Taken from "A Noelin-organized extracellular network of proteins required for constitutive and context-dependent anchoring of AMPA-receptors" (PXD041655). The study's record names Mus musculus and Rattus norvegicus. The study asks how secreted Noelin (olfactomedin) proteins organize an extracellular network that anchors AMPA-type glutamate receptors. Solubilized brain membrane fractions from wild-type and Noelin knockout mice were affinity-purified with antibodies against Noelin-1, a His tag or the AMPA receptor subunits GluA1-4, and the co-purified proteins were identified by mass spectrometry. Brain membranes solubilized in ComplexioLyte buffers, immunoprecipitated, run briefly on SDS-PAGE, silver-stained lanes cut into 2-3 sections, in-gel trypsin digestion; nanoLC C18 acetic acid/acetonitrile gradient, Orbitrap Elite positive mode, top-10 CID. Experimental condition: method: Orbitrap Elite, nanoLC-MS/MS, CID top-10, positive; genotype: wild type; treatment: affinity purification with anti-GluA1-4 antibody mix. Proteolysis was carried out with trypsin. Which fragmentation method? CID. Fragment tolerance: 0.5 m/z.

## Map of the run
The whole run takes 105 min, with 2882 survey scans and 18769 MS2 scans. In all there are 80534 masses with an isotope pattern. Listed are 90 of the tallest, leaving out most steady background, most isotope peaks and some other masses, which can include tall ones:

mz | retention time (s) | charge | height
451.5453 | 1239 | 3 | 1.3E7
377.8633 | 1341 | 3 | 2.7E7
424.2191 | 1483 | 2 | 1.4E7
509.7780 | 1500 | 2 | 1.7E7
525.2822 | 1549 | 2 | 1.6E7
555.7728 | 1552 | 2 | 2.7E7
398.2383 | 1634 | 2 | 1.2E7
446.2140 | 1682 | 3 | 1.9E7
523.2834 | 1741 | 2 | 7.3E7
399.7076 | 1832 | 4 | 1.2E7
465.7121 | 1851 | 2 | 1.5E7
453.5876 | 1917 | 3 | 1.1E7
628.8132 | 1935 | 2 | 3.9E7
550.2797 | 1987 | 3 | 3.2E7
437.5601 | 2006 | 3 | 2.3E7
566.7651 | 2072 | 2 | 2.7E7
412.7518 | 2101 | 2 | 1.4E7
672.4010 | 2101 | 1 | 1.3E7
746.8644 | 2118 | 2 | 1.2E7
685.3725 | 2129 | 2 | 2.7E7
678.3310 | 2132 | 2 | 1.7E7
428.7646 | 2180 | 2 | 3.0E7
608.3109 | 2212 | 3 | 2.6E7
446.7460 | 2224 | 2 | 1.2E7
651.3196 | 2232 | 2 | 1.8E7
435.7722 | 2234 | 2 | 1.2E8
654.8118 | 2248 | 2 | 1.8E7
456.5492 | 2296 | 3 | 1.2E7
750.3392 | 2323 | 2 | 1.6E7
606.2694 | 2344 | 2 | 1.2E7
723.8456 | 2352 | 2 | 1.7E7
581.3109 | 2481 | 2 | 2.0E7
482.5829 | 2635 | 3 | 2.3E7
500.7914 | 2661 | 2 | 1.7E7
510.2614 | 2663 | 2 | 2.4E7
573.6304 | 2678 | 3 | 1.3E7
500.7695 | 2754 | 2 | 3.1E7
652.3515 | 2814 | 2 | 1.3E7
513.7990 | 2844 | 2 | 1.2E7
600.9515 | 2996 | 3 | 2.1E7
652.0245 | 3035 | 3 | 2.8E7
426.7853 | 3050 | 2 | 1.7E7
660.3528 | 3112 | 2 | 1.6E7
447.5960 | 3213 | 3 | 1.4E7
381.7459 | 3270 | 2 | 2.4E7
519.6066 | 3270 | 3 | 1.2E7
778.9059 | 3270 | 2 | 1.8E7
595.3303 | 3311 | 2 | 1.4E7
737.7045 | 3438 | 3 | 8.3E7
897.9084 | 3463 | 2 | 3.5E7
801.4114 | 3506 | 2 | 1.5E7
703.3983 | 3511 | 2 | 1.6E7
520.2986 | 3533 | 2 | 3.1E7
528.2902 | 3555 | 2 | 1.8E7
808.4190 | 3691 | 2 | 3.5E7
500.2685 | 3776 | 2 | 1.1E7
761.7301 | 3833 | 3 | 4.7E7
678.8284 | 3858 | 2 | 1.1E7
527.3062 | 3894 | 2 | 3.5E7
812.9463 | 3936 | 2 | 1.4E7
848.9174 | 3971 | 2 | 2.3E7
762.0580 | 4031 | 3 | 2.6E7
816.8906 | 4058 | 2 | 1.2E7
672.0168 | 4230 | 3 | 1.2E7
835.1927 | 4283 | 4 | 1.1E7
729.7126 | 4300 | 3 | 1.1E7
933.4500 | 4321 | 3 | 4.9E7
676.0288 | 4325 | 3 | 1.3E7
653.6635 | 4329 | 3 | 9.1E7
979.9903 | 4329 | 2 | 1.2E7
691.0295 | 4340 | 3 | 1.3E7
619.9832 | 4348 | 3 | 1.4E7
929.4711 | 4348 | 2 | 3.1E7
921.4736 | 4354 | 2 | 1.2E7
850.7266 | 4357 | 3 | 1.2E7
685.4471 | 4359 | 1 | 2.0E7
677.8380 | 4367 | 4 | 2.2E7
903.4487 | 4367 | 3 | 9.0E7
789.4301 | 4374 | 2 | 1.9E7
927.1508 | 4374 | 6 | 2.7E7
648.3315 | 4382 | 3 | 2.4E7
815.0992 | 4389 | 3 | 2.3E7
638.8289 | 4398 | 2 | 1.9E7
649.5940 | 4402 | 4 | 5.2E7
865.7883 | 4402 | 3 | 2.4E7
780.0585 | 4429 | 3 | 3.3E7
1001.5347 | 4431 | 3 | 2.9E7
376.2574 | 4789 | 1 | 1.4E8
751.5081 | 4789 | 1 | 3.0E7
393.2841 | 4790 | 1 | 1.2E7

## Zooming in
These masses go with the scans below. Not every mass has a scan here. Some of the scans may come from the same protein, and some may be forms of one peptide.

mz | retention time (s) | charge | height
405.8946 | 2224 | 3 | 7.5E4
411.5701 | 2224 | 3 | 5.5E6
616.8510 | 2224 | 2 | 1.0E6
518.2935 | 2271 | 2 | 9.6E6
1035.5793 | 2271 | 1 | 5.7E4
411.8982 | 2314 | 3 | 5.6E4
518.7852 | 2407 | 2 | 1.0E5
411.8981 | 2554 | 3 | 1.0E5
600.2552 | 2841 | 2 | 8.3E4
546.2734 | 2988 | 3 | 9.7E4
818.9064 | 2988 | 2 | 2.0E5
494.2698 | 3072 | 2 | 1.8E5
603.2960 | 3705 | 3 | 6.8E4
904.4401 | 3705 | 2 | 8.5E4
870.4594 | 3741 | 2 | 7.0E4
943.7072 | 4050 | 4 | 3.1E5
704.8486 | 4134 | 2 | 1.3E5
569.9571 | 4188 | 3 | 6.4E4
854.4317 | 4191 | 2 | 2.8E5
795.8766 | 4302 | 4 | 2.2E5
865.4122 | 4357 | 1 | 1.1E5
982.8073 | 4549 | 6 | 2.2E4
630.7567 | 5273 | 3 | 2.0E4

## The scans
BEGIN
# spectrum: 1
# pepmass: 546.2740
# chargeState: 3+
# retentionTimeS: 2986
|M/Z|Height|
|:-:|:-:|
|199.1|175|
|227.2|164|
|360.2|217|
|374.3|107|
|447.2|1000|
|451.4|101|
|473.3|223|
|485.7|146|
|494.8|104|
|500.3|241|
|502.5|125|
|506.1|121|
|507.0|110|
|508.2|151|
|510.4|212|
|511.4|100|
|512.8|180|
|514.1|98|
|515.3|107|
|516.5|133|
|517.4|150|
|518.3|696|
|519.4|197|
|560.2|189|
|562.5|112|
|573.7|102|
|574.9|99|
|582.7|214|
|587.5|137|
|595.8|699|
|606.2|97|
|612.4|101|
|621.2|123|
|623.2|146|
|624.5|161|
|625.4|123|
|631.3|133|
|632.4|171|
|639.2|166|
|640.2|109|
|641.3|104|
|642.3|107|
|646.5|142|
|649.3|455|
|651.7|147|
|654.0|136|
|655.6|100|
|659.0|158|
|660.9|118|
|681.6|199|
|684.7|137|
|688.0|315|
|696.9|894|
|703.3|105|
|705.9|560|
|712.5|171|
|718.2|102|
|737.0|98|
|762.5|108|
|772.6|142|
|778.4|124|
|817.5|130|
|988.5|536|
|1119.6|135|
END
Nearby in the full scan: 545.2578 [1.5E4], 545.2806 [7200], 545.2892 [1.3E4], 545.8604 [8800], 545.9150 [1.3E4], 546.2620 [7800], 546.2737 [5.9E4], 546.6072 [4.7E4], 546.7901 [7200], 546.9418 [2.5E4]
Annotated peaks: 360.2 is y3 +QGR, 447.2 is y4 +S, 518.3 is y5 +A, 649.3 is y6 +M, 778.4 is y7 +E, 582.7 is y11++, 632.4 is y12++ +V, 705.9 is y13++ +F, 762.5 is y14++ +L, 227.2 is b2 +IL, 374.3 is b3 +F, 473.3 is b4 +V, 772.6 is b7 +NQG, 988.5 is b9 +SE, 494.8 is b9++, 1119.6 is b10 +M, 560.2 is b10++, 595.8 is b11++ +A, 703.3 is b13++ +SQ, 631.3 is y6-H2O, 696.9 is y13-H2O++, 199.1 is a2, 519.4 is y5 isotope
Hits:
* ILFVNQGSEMASQGR: very strong
Source protein: Ufm1-specific protease 2 (Ufsp2, Q99K23)

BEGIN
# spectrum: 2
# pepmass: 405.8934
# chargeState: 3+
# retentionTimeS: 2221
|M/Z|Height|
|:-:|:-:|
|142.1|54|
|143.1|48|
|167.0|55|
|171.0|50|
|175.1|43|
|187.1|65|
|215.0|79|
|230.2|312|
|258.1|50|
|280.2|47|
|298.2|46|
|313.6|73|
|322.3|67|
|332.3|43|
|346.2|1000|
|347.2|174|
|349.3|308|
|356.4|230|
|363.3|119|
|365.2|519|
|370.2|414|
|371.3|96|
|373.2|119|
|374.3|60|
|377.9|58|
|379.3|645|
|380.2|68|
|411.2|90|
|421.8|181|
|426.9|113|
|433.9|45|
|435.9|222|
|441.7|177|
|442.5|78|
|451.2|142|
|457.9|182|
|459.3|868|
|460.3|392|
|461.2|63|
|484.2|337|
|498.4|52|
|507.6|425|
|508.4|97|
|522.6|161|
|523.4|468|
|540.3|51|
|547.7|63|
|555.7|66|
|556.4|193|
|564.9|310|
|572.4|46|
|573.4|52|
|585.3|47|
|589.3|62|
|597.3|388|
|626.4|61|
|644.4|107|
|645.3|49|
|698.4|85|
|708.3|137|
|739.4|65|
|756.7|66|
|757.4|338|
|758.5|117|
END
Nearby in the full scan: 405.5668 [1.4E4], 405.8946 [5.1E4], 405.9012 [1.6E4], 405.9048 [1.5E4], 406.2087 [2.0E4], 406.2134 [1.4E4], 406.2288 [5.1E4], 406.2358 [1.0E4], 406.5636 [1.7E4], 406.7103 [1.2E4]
Annotated peaks: 346.2 is y3 +AQK, 459.3 is y4 +L, 230.2 is y4++, 572.4 is y5 +L, 564.9 is y10++, 332.3 is b3 +SN[Ammonia-loss]F, 644.4 is b6 +KPS, 757.4 is b7 +L, 435.9 is b8++ +L, 258.1 is y2-NH3, 426.9 is b8-H2O++, 645.3 is b6 isotope, 758.5 is b7 isotope
Hits:
* SN[Ammonia-loss]FKPSLLAQK: very weak
Source protein: AP-2 complex subunit mu (Ap2m1, P84091), if the peptide is right

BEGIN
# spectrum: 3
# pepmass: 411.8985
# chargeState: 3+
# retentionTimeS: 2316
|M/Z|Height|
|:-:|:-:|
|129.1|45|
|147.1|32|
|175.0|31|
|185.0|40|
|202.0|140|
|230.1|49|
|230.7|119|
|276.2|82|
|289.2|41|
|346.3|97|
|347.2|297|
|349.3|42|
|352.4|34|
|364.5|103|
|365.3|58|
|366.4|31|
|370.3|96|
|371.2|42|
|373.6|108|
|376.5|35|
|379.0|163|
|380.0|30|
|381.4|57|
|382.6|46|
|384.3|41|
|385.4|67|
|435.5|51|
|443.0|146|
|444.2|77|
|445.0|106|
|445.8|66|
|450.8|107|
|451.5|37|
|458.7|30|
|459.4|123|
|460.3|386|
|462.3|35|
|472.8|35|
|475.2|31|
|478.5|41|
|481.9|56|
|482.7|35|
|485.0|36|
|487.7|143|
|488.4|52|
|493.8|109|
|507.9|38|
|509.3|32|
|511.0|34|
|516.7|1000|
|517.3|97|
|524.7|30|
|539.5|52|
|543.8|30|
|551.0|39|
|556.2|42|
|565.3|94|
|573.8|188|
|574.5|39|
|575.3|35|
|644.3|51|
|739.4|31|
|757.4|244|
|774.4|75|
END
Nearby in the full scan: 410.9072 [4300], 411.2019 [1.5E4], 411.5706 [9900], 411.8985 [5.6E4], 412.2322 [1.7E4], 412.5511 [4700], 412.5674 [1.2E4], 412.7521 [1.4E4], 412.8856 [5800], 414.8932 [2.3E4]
Annotated peaks: 147.1 is y1 +K, 276.2 is y2 +Q[Deamidated], 347.2 is y3 +A, 460.3 is y4 +L, 230.7 is y4++, 757.4 is y7 +PSL, 516.7 is y9++ +FK, 573.8 is y10++ +N, 202.0 is b2 +SN, 349.3 is b3 +F, 774.4 is b7, 129.1 is y1-H2O, 370.3 is y7-H2O++, 185.0 is b2-NH3, 565.3 is y10-NH3++ or y10-H2O++
Hits:
* SNFKPSLLAQ[Deamidated]K: very strong
Source protein: AP-2 complex subunit mu (Ap2m1, P84091)

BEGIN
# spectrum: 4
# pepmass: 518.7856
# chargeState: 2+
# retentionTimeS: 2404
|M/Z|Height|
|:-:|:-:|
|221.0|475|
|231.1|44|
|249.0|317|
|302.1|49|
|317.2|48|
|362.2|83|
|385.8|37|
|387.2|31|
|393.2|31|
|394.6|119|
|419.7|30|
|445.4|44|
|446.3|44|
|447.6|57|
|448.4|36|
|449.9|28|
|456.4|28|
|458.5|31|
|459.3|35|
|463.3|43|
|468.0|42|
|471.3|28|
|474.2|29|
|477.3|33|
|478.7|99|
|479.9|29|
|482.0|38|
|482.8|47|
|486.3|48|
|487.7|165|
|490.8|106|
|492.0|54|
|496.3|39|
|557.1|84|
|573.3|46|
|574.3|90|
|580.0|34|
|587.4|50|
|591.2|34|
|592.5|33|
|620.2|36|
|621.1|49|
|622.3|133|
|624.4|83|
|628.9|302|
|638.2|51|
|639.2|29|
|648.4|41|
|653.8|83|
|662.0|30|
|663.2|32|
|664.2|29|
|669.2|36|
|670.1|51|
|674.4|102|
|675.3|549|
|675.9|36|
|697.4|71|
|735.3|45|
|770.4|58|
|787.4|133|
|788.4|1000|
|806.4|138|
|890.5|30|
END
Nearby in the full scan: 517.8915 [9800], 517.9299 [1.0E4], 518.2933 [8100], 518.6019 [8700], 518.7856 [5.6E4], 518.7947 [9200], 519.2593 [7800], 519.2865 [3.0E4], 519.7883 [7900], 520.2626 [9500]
Annotated peaks: 317.2 is y3 +GIK, 446.3 is y4 +Q[Deamidated], 574.3 is y5 +Q, 675.3 is y6 +T, 788.4 is y7 +I, 394.6 is y7++, 249.0 is b2 +TF, 362.2 is b3 +I, 463.3 is b4 +T, 890.5 is b8, 770.4 is y7-H2O, 231.1 is b2-H2O, 573.3 is b5-H2O, 221.0 is a2
Hits:
* TFITQQ[Deamidated]GIK: strong
* TFITQ[Deamidated]QGIK: very weak
Source protein: AP-2 complex subunit mu (Ap2m1, P84091)

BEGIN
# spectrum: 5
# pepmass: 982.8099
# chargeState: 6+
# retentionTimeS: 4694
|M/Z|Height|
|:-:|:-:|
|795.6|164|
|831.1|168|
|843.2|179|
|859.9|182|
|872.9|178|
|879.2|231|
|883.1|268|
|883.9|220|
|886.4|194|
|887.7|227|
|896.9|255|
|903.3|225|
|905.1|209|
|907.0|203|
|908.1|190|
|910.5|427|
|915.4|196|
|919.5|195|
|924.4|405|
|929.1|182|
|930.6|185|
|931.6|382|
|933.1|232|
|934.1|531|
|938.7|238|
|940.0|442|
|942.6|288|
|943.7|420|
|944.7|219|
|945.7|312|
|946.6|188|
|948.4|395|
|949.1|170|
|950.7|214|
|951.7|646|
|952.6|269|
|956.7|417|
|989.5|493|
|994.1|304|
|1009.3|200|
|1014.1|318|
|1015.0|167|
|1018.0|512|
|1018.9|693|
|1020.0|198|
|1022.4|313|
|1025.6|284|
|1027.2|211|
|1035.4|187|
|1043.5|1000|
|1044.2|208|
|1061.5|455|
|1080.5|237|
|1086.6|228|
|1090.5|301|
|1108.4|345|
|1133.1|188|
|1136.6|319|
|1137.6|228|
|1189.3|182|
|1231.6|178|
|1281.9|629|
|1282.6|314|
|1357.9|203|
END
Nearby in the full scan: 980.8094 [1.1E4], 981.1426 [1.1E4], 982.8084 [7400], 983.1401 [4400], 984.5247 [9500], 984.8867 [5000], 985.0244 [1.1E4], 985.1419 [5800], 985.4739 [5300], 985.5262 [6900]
Annotated peaks: no assignments
Hits: no peptide assigned

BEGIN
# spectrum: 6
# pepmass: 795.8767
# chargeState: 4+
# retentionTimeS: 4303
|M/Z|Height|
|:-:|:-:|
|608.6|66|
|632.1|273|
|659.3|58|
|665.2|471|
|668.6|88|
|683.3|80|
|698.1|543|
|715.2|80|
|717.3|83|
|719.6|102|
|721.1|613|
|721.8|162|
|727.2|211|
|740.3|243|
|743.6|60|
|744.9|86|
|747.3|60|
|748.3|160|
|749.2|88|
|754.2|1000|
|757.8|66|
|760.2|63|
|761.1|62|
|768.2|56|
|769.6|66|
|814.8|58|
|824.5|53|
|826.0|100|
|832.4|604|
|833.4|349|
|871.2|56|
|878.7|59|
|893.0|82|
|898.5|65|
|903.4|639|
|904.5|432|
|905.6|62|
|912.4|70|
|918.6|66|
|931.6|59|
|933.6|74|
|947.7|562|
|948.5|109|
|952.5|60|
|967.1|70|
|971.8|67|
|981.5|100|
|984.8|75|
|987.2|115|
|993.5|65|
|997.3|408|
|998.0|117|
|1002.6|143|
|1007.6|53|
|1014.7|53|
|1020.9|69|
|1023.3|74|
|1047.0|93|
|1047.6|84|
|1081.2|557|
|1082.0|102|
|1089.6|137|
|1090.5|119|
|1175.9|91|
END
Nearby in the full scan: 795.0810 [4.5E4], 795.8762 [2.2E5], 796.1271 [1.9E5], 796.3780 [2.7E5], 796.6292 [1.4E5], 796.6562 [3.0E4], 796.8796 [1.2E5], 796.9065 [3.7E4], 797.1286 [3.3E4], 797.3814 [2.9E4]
Annotated peaks: 832.4 is y7, 903.4 is y8 +A, 1002.6 is y9 +V, 1089.6 is y10 +S, 947.7 is b16++, 632.1 is b16+++, 997.3 is b17++ +V, 665.2 is b17+++, 1047.0 is b18++ +V, 698.1 is b18+++, 727.2 is b19+++ +S, 717.3 is y6-H2O, 1081.2 is b19-H2O++, 748.3 is a6, 833.4 is y7 isotope, 904.5 is y8 isotope, 1090.5 is y10 isotope
Hits:
* ENEEHHYINMSLPIDAVVSVAPEESWGK: strong
Source protein: Ufm1-specific protease 2 (Ufsp2, Q99K23)

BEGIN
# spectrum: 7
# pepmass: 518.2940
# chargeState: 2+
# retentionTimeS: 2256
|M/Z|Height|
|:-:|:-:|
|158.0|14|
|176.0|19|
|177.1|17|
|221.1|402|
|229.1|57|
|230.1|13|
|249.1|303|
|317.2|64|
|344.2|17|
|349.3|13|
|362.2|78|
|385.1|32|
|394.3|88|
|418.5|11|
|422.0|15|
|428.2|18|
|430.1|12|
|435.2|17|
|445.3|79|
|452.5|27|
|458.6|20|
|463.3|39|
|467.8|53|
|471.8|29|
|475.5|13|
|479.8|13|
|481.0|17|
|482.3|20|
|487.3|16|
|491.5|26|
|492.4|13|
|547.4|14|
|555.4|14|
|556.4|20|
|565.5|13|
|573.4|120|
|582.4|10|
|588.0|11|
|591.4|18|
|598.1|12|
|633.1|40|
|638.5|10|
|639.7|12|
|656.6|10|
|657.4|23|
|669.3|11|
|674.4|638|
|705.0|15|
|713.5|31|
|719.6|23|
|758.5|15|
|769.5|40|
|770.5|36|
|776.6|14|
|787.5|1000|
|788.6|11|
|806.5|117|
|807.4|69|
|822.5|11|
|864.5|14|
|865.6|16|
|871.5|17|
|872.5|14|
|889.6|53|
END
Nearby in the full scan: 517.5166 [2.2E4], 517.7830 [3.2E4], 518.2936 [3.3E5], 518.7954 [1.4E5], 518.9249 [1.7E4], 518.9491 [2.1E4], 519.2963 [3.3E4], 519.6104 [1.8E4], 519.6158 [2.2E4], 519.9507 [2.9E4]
Compared with scan 4, the neutral mass is about 0.98 Da lighter. The peaks in common include that scan's b2, b3, b4, y3 and y7++.
Annotated peaks: 317.2 is y3 +GIK, 573.4 is y5 +QQ, 674.4 is y6 +T, 787.5 is y7 +I, 394.3 is y7++, 467.8 is y8++ +F, 249.1 is b2 +TF, 362.2 is b3 +I, 463.3 is b4 +T, 889.6 is b8, 657.4 is y6-NH3, 769.5 is y7-H2O, 221.1 is a2, 788.6 is y7 isotope
Hits:
* TFITQQGIK: very strong
Source protein: AP-2 complex subunit mu (Ap2m1, P84091)

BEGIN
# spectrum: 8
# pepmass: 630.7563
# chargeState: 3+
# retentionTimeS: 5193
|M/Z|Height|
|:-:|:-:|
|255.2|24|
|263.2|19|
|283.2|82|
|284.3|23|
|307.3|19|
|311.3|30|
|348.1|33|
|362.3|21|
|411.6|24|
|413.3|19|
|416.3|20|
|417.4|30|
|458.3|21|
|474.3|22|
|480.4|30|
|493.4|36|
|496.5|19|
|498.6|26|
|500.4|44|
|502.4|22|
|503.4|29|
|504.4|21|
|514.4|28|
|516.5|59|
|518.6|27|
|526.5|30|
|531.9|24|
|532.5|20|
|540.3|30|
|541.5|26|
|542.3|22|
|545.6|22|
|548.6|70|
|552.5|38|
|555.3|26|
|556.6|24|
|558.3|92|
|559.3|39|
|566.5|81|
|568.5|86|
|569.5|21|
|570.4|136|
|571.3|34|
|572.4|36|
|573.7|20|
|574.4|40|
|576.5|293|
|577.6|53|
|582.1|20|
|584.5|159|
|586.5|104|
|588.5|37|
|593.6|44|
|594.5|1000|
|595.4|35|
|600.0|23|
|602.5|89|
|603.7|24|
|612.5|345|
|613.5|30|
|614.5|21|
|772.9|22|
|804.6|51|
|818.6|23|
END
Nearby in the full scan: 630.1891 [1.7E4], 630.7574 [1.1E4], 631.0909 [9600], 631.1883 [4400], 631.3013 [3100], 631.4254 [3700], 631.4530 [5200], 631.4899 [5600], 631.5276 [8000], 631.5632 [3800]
Annotated peaks: no assignments
Hits: none found

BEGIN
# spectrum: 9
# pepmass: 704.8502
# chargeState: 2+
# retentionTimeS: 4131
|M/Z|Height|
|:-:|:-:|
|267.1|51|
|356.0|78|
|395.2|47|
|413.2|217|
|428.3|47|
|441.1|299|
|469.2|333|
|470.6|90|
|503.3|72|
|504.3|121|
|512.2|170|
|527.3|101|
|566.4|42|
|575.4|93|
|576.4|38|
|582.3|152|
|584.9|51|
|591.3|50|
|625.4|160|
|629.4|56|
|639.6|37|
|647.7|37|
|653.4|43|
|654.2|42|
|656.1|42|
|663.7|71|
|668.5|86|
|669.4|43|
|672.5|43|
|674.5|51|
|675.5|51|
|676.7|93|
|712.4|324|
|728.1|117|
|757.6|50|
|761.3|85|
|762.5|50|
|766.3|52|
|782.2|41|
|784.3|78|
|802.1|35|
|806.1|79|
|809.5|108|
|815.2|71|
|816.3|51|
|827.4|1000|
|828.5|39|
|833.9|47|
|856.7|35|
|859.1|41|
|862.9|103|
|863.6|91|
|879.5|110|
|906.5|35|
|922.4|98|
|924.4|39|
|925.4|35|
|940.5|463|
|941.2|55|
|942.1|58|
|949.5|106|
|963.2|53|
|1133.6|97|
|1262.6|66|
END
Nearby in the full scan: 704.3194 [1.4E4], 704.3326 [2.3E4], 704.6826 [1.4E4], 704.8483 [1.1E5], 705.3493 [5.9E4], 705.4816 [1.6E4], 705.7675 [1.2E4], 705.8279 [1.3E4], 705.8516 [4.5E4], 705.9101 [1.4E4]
Annotated peaks: 413.2 is y3 +HEK, 512.2 is y4 +V, 625.4 is y5 +L, 712.4 is y6 +S, 827.4 is y7 +D, 940.5 is y8 +L, 470.6 is y8++, 527.3 is y9++ +L, 584.9 is y10++ +D, 356.0 is b3 +[Gln->pyro-Glu]-QED, 469.2 is b4 +L, 582.3 is b5 +L, 784.3 is b7 +DS, 1133.6 is b10 +LVH, 1262.6 is b11 +E, 395.2 is y3-H2O, 922.4 is y8-H2O, 766.3 is b7-H2O, 879.5 is b8-H2O, 441.1 is a4, 828.5 is y7 isotope
Hits:
* [Gln->pyro-Glu]-QEDLLDSLVHEK: very strong
Source protein: Transmembrane protein 179 (Tmem179, Q8BHH9)

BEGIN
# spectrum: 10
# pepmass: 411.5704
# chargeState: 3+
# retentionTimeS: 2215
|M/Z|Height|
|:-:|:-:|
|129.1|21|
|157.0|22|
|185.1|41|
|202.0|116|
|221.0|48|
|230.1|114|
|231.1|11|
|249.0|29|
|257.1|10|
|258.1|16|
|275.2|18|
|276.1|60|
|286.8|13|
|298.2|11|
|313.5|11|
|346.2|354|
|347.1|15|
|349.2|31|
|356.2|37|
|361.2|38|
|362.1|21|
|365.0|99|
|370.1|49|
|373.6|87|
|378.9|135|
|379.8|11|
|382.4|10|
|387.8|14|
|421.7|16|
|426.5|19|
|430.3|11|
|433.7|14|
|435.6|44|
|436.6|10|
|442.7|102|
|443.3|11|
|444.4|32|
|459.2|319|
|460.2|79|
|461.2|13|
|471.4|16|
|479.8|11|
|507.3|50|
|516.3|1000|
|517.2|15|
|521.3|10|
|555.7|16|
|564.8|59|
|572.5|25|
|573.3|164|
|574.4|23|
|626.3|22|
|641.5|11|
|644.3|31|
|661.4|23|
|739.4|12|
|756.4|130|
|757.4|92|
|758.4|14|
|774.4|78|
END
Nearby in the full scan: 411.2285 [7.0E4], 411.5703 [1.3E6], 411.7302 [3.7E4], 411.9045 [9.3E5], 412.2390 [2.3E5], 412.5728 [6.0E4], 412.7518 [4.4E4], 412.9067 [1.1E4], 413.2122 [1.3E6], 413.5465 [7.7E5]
Compared with scan 3, the neutral mass is about 0.98 Da lighter. Recurring here: scan 3's b2, b3, b7, y9++ and y10++.
Annotated peaks: 346.2 is y3 +AQK, 459.2 is y4 +L, 756.4 is y7 +PSL, 442.7 is y8++ +K, 516.3 is y9++ +F, 573.3 is y10++ +N, 202.0 is b2 +SN, 349.2 is b3 +F, 661.4 is b6 +KPS, 774.4 is b7 +L, 444.4 is b8++ +L, 129.1 is y1-H2O, 507.3 is y9-H2O++, 185.1 is b2-NH3, 230.1 is y4++ or b4-H2O++, 378.9 is y7++ or b7-H2O++
Hits:
* SNFKPSLLAQK: very strong
Source protein: AP-2 complex subunit mu (Ap2m1, P84091)

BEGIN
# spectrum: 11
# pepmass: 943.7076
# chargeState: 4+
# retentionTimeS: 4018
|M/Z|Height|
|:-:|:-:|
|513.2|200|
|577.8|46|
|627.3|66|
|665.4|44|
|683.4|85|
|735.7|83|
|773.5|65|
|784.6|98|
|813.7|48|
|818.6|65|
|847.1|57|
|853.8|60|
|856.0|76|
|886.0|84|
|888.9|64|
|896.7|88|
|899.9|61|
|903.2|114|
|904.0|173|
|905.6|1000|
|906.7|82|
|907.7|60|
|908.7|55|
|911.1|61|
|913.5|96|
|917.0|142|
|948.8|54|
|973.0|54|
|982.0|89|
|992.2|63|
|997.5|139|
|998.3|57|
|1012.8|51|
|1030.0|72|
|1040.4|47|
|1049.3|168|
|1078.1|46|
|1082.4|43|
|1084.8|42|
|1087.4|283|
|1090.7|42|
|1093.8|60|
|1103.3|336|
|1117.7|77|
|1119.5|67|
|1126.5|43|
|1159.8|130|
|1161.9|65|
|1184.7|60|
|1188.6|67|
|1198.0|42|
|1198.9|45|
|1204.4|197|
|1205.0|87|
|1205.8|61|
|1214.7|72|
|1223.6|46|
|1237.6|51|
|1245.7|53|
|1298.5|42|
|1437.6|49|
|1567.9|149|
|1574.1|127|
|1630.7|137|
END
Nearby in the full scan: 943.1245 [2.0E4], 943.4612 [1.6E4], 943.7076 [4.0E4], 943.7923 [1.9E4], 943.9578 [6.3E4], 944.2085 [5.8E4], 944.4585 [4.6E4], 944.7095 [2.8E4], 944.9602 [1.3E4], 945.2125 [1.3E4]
Annotated peaks: no assignments
Hits: none found

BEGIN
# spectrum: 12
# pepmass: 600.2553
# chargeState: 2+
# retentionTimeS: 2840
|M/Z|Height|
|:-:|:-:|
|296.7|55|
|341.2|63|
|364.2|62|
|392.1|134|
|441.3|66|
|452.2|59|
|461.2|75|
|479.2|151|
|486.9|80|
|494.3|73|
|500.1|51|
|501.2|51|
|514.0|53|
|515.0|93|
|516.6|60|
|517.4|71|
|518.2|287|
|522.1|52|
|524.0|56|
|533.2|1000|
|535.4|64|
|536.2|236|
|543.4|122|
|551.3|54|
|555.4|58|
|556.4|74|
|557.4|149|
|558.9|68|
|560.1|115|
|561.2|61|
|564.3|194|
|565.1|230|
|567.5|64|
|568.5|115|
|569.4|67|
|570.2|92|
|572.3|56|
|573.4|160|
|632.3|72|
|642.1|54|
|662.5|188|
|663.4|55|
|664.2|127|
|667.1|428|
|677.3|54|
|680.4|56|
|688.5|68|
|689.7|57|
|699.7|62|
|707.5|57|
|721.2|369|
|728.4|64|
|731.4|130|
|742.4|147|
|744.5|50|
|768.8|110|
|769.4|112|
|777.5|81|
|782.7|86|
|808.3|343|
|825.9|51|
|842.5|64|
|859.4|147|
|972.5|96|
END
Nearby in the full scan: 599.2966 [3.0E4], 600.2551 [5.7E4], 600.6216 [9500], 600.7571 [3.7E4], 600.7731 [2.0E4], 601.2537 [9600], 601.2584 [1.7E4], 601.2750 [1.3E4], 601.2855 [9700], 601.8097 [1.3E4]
Annotated peaks: 533.2 is y4, 664.2 is y5 +M, 721.2 is y6 +G, 808.3 is y7 +S, 392.1 is b3 +[Formyl]-SYL, 479.2 is b4 +S, 536.2 is b5 +G, 667.1 is b6 +M, 518.2 is b5-H2O, 364.2 is a3
Hits:
* [Formyl]-SYLSGMPEC[Carbamidomethyl]K: strong
Source protein: AP-2 complex subunit mu (Ap2m1, P84091)

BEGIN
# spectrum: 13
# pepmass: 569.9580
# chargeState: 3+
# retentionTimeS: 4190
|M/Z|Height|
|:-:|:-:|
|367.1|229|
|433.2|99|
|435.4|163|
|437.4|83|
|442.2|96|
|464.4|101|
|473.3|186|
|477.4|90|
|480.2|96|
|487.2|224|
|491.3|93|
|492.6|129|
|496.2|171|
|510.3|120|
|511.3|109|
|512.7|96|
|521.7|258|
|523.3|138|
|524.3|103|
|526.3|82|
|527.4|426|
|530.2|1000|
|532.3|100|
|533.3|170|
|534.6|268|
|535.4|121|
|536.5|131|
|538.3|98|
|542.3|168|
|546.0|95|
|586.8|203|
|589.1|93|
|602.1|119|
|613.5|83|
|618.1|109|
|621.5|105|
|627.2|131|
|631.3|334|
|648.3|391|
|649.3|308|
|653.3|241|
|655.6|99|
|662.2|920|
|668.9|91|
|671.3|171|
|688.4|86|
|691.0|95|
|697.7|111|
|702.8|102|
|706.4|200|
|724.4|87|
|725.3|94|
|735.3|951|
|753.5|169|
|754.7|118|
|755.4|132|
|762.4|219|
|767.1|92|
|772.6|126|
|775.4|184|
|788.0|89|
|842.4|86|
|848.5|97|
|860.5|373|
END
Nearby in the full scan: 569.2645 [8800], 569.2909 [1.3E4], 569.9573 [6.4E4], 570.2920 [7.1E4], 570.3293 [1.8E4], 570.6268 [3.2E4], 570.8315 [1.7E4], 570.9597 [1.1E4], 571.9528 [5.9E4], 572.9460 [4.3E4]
Annotated peaks: 533.3 is y4, 648.3 is y5 +D, 735.3 is y6 +S, 848.5 is y7 +I, 530.2 is y9++ +PN, 586.8 is y10++ +L, 775.4 is y13++ +FET, 860.5 is b8, 487.2 is b9++ +I, 631.3 is b6-H2O or y5-NH3
Hits:
* ASFETLPNISDLC[Carbamidomethyl]LK: very strong
Source protein: Mitochondrial fission regulator 1-like (Mtfr1l, Q9CWE0)

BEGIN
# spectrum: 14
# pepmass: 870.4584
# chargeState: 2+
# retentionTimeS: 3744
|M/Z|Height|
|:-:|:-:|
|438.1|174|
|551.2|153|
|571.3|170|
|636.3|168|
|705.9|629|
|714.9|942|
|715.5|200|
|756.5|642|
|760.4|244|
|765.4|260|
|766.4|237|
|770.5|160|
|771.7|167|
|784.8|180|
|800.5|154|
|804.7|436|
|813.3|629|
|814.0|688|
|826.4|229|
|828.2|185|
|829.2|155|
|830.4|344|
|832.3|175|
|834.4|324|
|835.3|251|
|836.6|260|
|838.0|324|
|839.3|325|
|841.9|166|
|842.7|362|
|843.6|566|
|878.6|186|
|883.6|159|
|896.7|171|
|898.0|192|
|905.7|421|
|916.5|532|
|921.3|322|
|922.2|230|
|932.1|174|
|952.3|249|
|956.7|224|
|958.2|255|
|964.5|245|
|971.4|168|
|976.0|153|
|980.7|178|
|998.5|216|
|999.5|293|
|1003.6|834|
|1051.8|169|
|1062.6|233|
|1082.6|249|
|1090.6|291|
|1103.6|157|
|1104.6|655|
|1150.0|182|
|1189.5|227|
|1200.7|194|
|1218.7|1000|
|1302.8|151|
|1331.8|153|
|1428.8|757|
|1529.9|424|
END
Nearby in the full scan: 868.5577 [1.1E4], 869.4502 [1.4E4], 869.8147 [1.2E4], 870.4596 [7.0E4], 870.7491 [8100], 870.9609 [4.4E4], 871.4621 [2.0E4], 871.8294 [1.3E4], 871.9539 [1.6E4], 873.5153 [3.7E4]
Annotated peaks: no assignments
Hits: unknown

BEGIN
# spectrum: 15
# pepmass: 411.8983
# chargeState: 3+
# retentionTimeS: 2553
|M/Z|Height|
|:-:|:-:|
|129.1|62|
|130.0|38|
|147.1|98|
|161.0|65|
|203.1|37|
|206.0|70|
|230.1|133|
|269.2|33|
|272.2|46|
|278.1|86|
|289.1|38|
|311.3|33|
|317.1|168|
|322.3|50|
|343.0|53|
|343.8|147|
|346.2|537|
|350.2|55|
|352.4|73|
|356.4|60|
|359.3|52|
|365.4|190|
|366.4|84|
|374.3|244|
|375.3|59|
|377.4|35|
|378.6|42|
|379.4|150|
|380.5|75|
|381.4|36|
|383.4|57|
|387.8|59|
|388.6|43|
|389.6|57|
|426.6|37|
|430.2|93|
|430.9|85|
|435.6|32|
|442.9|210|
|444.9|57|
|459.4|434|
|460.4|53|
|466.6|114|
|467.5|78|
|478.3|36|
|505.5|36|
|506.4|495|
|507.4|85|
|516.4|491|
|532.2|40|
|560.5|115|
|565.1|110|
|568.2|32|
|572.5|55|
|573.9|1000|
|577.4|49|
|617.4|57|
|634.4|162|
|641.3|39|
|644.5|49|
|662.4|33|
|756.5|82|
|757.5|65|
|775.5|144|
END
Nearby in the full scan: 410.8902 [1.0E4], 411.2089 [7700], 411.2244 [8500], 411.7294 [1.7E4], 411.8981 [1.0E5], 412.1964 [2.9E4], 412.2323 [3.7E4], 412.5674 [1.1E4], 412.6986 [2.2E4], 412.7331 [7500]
The same precursor as scan 3, but 4 min later. A modification may sit on another residue here, which would move the fragments between the two sites. Recurring here: that scan's y1, y9++ and y10++.
Annotated peaks: 147.1 is y1 +K, 346.2 is y3 +AQ, 459.4 is y4 +L, 230.1 is y4++, 572.5 is y5 +L, 756.5 is y7 +PS, 442.9 is y8++ +K, 516.4 is y9++ +F, 573.9 is y10++ +N[Deamidated], 203.1 is b2 +SN[Deamidated], 350.2 is b3 +F, 478.3 is b4 +K, 662.4 is b6 +PS, 775.5 is b7 +L, 444.9 is b8++ +L, 565.1 is y10-H2O++, 460.4 is y4 isotope
Hits:
* SN[Deamidated]FKPSLLAQK: very strong
Source protein: AP-2 complex subunit mu (Ap2m1, P84091)

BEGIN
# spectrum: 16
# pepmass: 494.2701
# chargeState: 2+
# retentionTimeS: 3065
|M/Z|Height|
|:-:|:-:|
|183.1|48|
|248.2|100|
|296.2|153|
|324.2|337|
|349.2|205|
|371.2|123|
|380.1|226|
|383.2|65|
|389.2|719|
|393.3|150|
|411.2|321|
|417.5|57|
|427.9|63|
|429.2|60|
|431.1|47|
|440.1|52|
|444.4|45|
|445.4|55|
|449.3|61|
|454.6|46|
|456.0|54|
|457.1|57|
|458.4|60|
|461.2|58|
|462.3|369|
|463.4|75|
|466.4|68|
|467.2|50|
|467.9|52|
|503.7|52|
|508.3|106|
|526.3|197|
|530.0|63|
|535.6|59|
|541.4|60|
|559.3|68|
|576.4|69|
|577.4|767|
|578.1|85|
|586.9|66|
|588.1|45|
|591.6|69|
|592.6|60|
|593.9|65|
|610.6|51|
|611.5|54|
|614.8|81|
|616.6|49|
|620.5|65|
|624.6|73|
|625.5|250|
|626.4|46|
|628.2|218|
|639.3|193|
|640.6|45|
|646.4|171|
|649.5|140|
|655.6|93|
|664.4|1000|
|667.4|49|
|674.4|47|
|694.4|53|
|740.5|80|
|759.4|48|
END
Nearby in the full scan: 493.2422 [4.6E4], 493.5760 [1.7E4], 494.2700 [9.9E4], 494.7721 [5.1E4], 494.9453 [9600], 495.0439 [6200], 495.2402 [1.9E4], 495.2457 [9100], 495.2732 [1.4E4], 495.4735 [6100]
Annotated peaks: 248.2 is y2 +TK, 349.2 is y3 +T, 462.3 is y4 +L, 577.4 is y5 +D, 664.4 is y6 +S, 389.2 is y7++ +L, 324.2 is b3 +[Gln->pyro-Glu]-QVL, 411.2 is b4 +S, 526.3 is b5 +D, 639.3 is b6 +L, 740.5 is b7 +T, 559.3 is y5-H2O, 646.4 is y6-H2O, 759.4 is y7-H2O, 393.3 is b4-H2O, 508.3 is b5-H2O, 183.1 is a2, 296.2 is a3, 383.2 is a4, 463.4 is y4 isotope
Hits:
* [Gln->pyro-Glu]-QVLSDLTTK: very strong
Source protein: Ufm1-specific protease 2 (Ufsp2, Q99K23)

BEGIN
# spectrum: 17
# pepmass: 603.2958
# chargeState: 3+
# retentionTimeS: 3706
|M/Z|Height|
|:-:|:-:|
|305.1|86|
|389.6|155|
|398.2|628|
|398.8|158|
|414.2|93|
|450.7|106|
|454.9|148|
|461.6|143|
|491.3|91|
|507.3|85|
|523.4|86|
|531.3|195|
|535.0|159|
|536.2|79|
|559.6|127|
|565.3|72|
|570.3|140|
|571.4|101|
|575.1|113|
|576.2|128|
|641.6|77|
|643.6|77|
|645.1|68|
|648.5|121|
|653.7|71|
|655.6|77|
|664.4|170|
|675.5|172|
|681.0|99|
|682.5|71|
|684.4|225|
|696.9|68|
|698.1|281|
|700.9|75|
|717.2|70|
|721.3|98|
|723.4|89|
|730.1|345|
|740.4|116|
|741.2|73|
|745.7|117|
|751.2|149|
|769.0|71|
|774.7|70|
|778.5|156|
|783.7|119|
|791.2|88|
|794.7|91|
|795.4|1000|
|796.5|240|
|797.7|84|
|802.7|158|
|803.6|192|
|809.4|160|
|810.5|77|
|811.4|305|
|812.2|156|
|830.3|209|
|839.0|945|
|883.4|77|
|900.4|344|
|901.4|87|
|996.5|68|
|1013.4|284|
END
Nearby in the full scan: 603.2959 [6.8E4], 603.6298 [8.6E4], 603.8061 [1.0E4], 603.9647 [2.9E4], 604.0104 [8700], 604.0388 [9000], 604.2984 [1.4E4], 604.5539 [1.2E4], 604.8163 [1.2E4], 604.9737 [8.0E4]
Annotated peaks: 414.2 is y4, 570.3 is y5 +R, 795.4 is y7 +PQ, 398.2 is y7++, 454.9 is y8++ +L, 535.0 is y9++ +C[Carbamidomethyl], 648.5 is y11++ +NL, 730.1 is y12++ +Y, 811.4 is y13++ +Y, 740.4 is b6, 900.4 is b7 +C[Carbamidomethyl], 450.7 is b7++, 1013.4 is b8 +L, 507.3 is b8++, 698.1 is b11++ +PQR, 803.6 is b13++ +PN, 839.0 is b14++ +A, 723.4 is b6-NH3, 883.4 is b7-NH3, 996.5 is b8-NH3, 741.2 is b6 isotope, 796.5 is y7 isotope, 901.4 is b7 isotope
Hits:
* DAYYNLC[Carbamidomethyl]LPQRPNAL: very strong
Source protein: Ufm1-specific protease 2 (Ufsp2, Q99K23)

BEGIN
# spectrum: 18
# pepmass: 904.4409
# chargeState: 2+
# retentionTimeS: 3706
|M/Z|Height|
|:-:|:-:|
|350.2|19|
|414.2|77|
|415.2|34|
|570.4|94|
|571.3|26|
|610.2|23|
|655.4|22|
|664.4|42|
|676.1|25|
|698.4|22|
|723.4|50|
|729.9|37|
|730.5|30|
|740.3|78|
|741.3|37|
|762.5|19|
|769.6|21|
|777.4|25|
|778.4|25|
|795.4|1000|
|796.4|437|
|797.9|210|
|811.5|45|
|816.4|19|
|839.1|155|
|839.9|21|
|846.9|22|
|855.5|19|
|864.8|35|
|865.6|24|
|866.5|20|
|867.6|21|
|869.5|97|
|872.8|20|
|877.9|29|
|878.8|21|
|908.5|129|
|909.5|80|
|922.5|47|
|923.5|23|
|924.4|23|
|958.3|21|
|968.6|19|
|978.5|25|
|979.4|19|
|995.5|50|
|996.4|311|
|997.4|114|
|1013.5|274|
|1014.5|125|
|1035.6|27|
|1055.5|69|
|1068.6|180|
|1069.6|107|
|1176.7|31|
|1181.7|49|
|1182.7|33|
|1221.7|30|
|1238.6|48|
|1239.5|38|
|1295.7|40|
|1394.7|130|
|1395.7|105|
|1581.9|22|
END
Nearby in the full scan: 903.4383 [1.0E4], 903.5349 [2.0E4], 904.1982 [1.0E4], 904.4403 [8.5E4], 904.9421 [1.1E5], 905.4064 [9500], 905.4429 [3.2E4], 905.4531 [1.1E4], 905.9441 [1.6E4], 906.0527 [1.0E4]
Same neutral mass as scan 17, at another charge and at about the same time. Recurring here: scan 17's b6, b8, b14++, y4, y5, y7, y12++ and y13++.
Annotated peaks: 414.2 is y4, 570.4 is y5 +R, 698.4 is y6 +Q, 795.4 is y7 +P, 908.5 is y8 +L, 1068.6 is y9 +C[Carbamidomethyl], 1181.7 is y10 +L, 1295.7 is y11 +N, 729.9 is y12++ +Y, 811.5 is y13++ +Y, 846.9 is y14++ +A, 350.2 is b3 +DAY, 740.3 is b6 +YNL, 1013.5 is b8 +C[Carbamidomethyl]L, 1238.6 is b10 +PQ, 1394.7 is b11 +R, 839.1 is b14++ +PNA, 777.4 is y7-H2O, 610.2 is b5-NH3, 723.4 is b6-NH3, 995.5 is b8-H2O, 996.4 is b8-NH3, 1221.7 is b10-NH3, 571.3 is y5 isotope, 741.3 is b6 isotope, 796.4 is y7 isotope, 909.5 is y8 isotope, 997.4 is b8-NH3 isotope, 1014.5 is b8 isotope, 1069.6 is y9 isotope, 1182.7 is y10 isotope, 1239.5 is b10 isotope, 1395.7 is b11 isotope
Hits:
* DAYYNLC[Carbamidomethyl]LPQRPNAL: very strong
Source protein: Ufm1-specific protease 2 (Ufsp2, Q99K23)

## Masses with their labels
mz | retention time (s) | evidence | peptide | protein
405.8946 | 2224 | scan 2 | SN[Ammonia-loss]FKPSLLAQK (only a guess) | Ap2m1, if the peptide is right
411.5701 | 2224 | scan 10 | SNFKPSLLAQK | Ap2m1
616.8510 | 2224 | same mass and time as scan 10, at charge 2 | SNFKPSLLAQK | Ap2m1
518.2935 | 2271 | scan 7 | TFITQQGIK | Ap2m1
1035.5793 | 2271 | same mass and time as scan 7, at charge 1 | TFITQQGIK | Ap2m1
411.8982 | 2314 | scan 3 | SNFKPSLLAQ[Deamidated]K | Ap2m1
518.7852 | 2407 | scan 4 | TFITQQ[Deamidated]GIK (site uncertain) | Ap2m1
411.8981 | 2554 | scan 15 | SN[Deamidated]FKPSLLAQK | Ap2m1
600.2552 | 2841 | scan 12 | [Formyl]-SYLSGMPEC[Carbamidomethyl]K | Ap2m1
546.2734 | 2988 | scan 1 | ILFVNQGSEMASQGR | Ufsp2
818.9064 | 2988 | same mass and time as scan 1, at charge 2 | ILFVNQGSEMASQGR | Ufsp2
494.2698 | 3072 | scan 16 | [Gln->pyro-Glu]-QVLSDLTTK | Ufsp2
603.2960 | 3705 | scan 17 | DAYYNLC[Carbamidomethyl]LPQRPNAL | Ufsp2
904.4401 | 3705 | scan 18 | DAYYNLC[Carbamidomethyl]LPQRPNAL | Ufsp2
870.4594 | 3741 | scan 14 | unassigned | -
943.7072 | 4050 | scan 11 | unassigned | -
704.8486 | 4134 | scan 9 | [Gln->pyro-Glu]-QEDLLDSLVHEK | Tmem179
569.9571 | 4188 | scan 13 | ASFETLPNISDLC[Carbamidomethyl]LK | Mtfr1l
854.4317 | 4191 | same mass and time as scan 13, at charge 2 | ASFETLPNISDLC[Carbamidomethyl]LK | Mtfr1l
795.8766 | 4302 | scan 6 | ENEEHHYINMSLPIDAVVSVAPEESWGK | Ufsp2
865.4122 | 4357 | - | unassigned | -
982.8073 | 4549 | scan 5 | unassigned | -
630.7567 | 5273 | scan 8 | unassigned | -

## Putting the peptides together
- Scans 1, 6, 16, 17 and 18: 4 peptides of Ufm1-specific protease 2 (Ufsp2, Q99K23). These scans cover residues 31-39, 129-156, 362-376 and 447-461 of its 461 residues.
- Scans 3, 4, 7, 10, 12 and 15: 3 peptides of AP-2 complex subunit mu (Ap2m1, P84091). These scans cover residues 131-139, 204-213 and 309-319 of its 435 residues. Scan 2 may belong here too.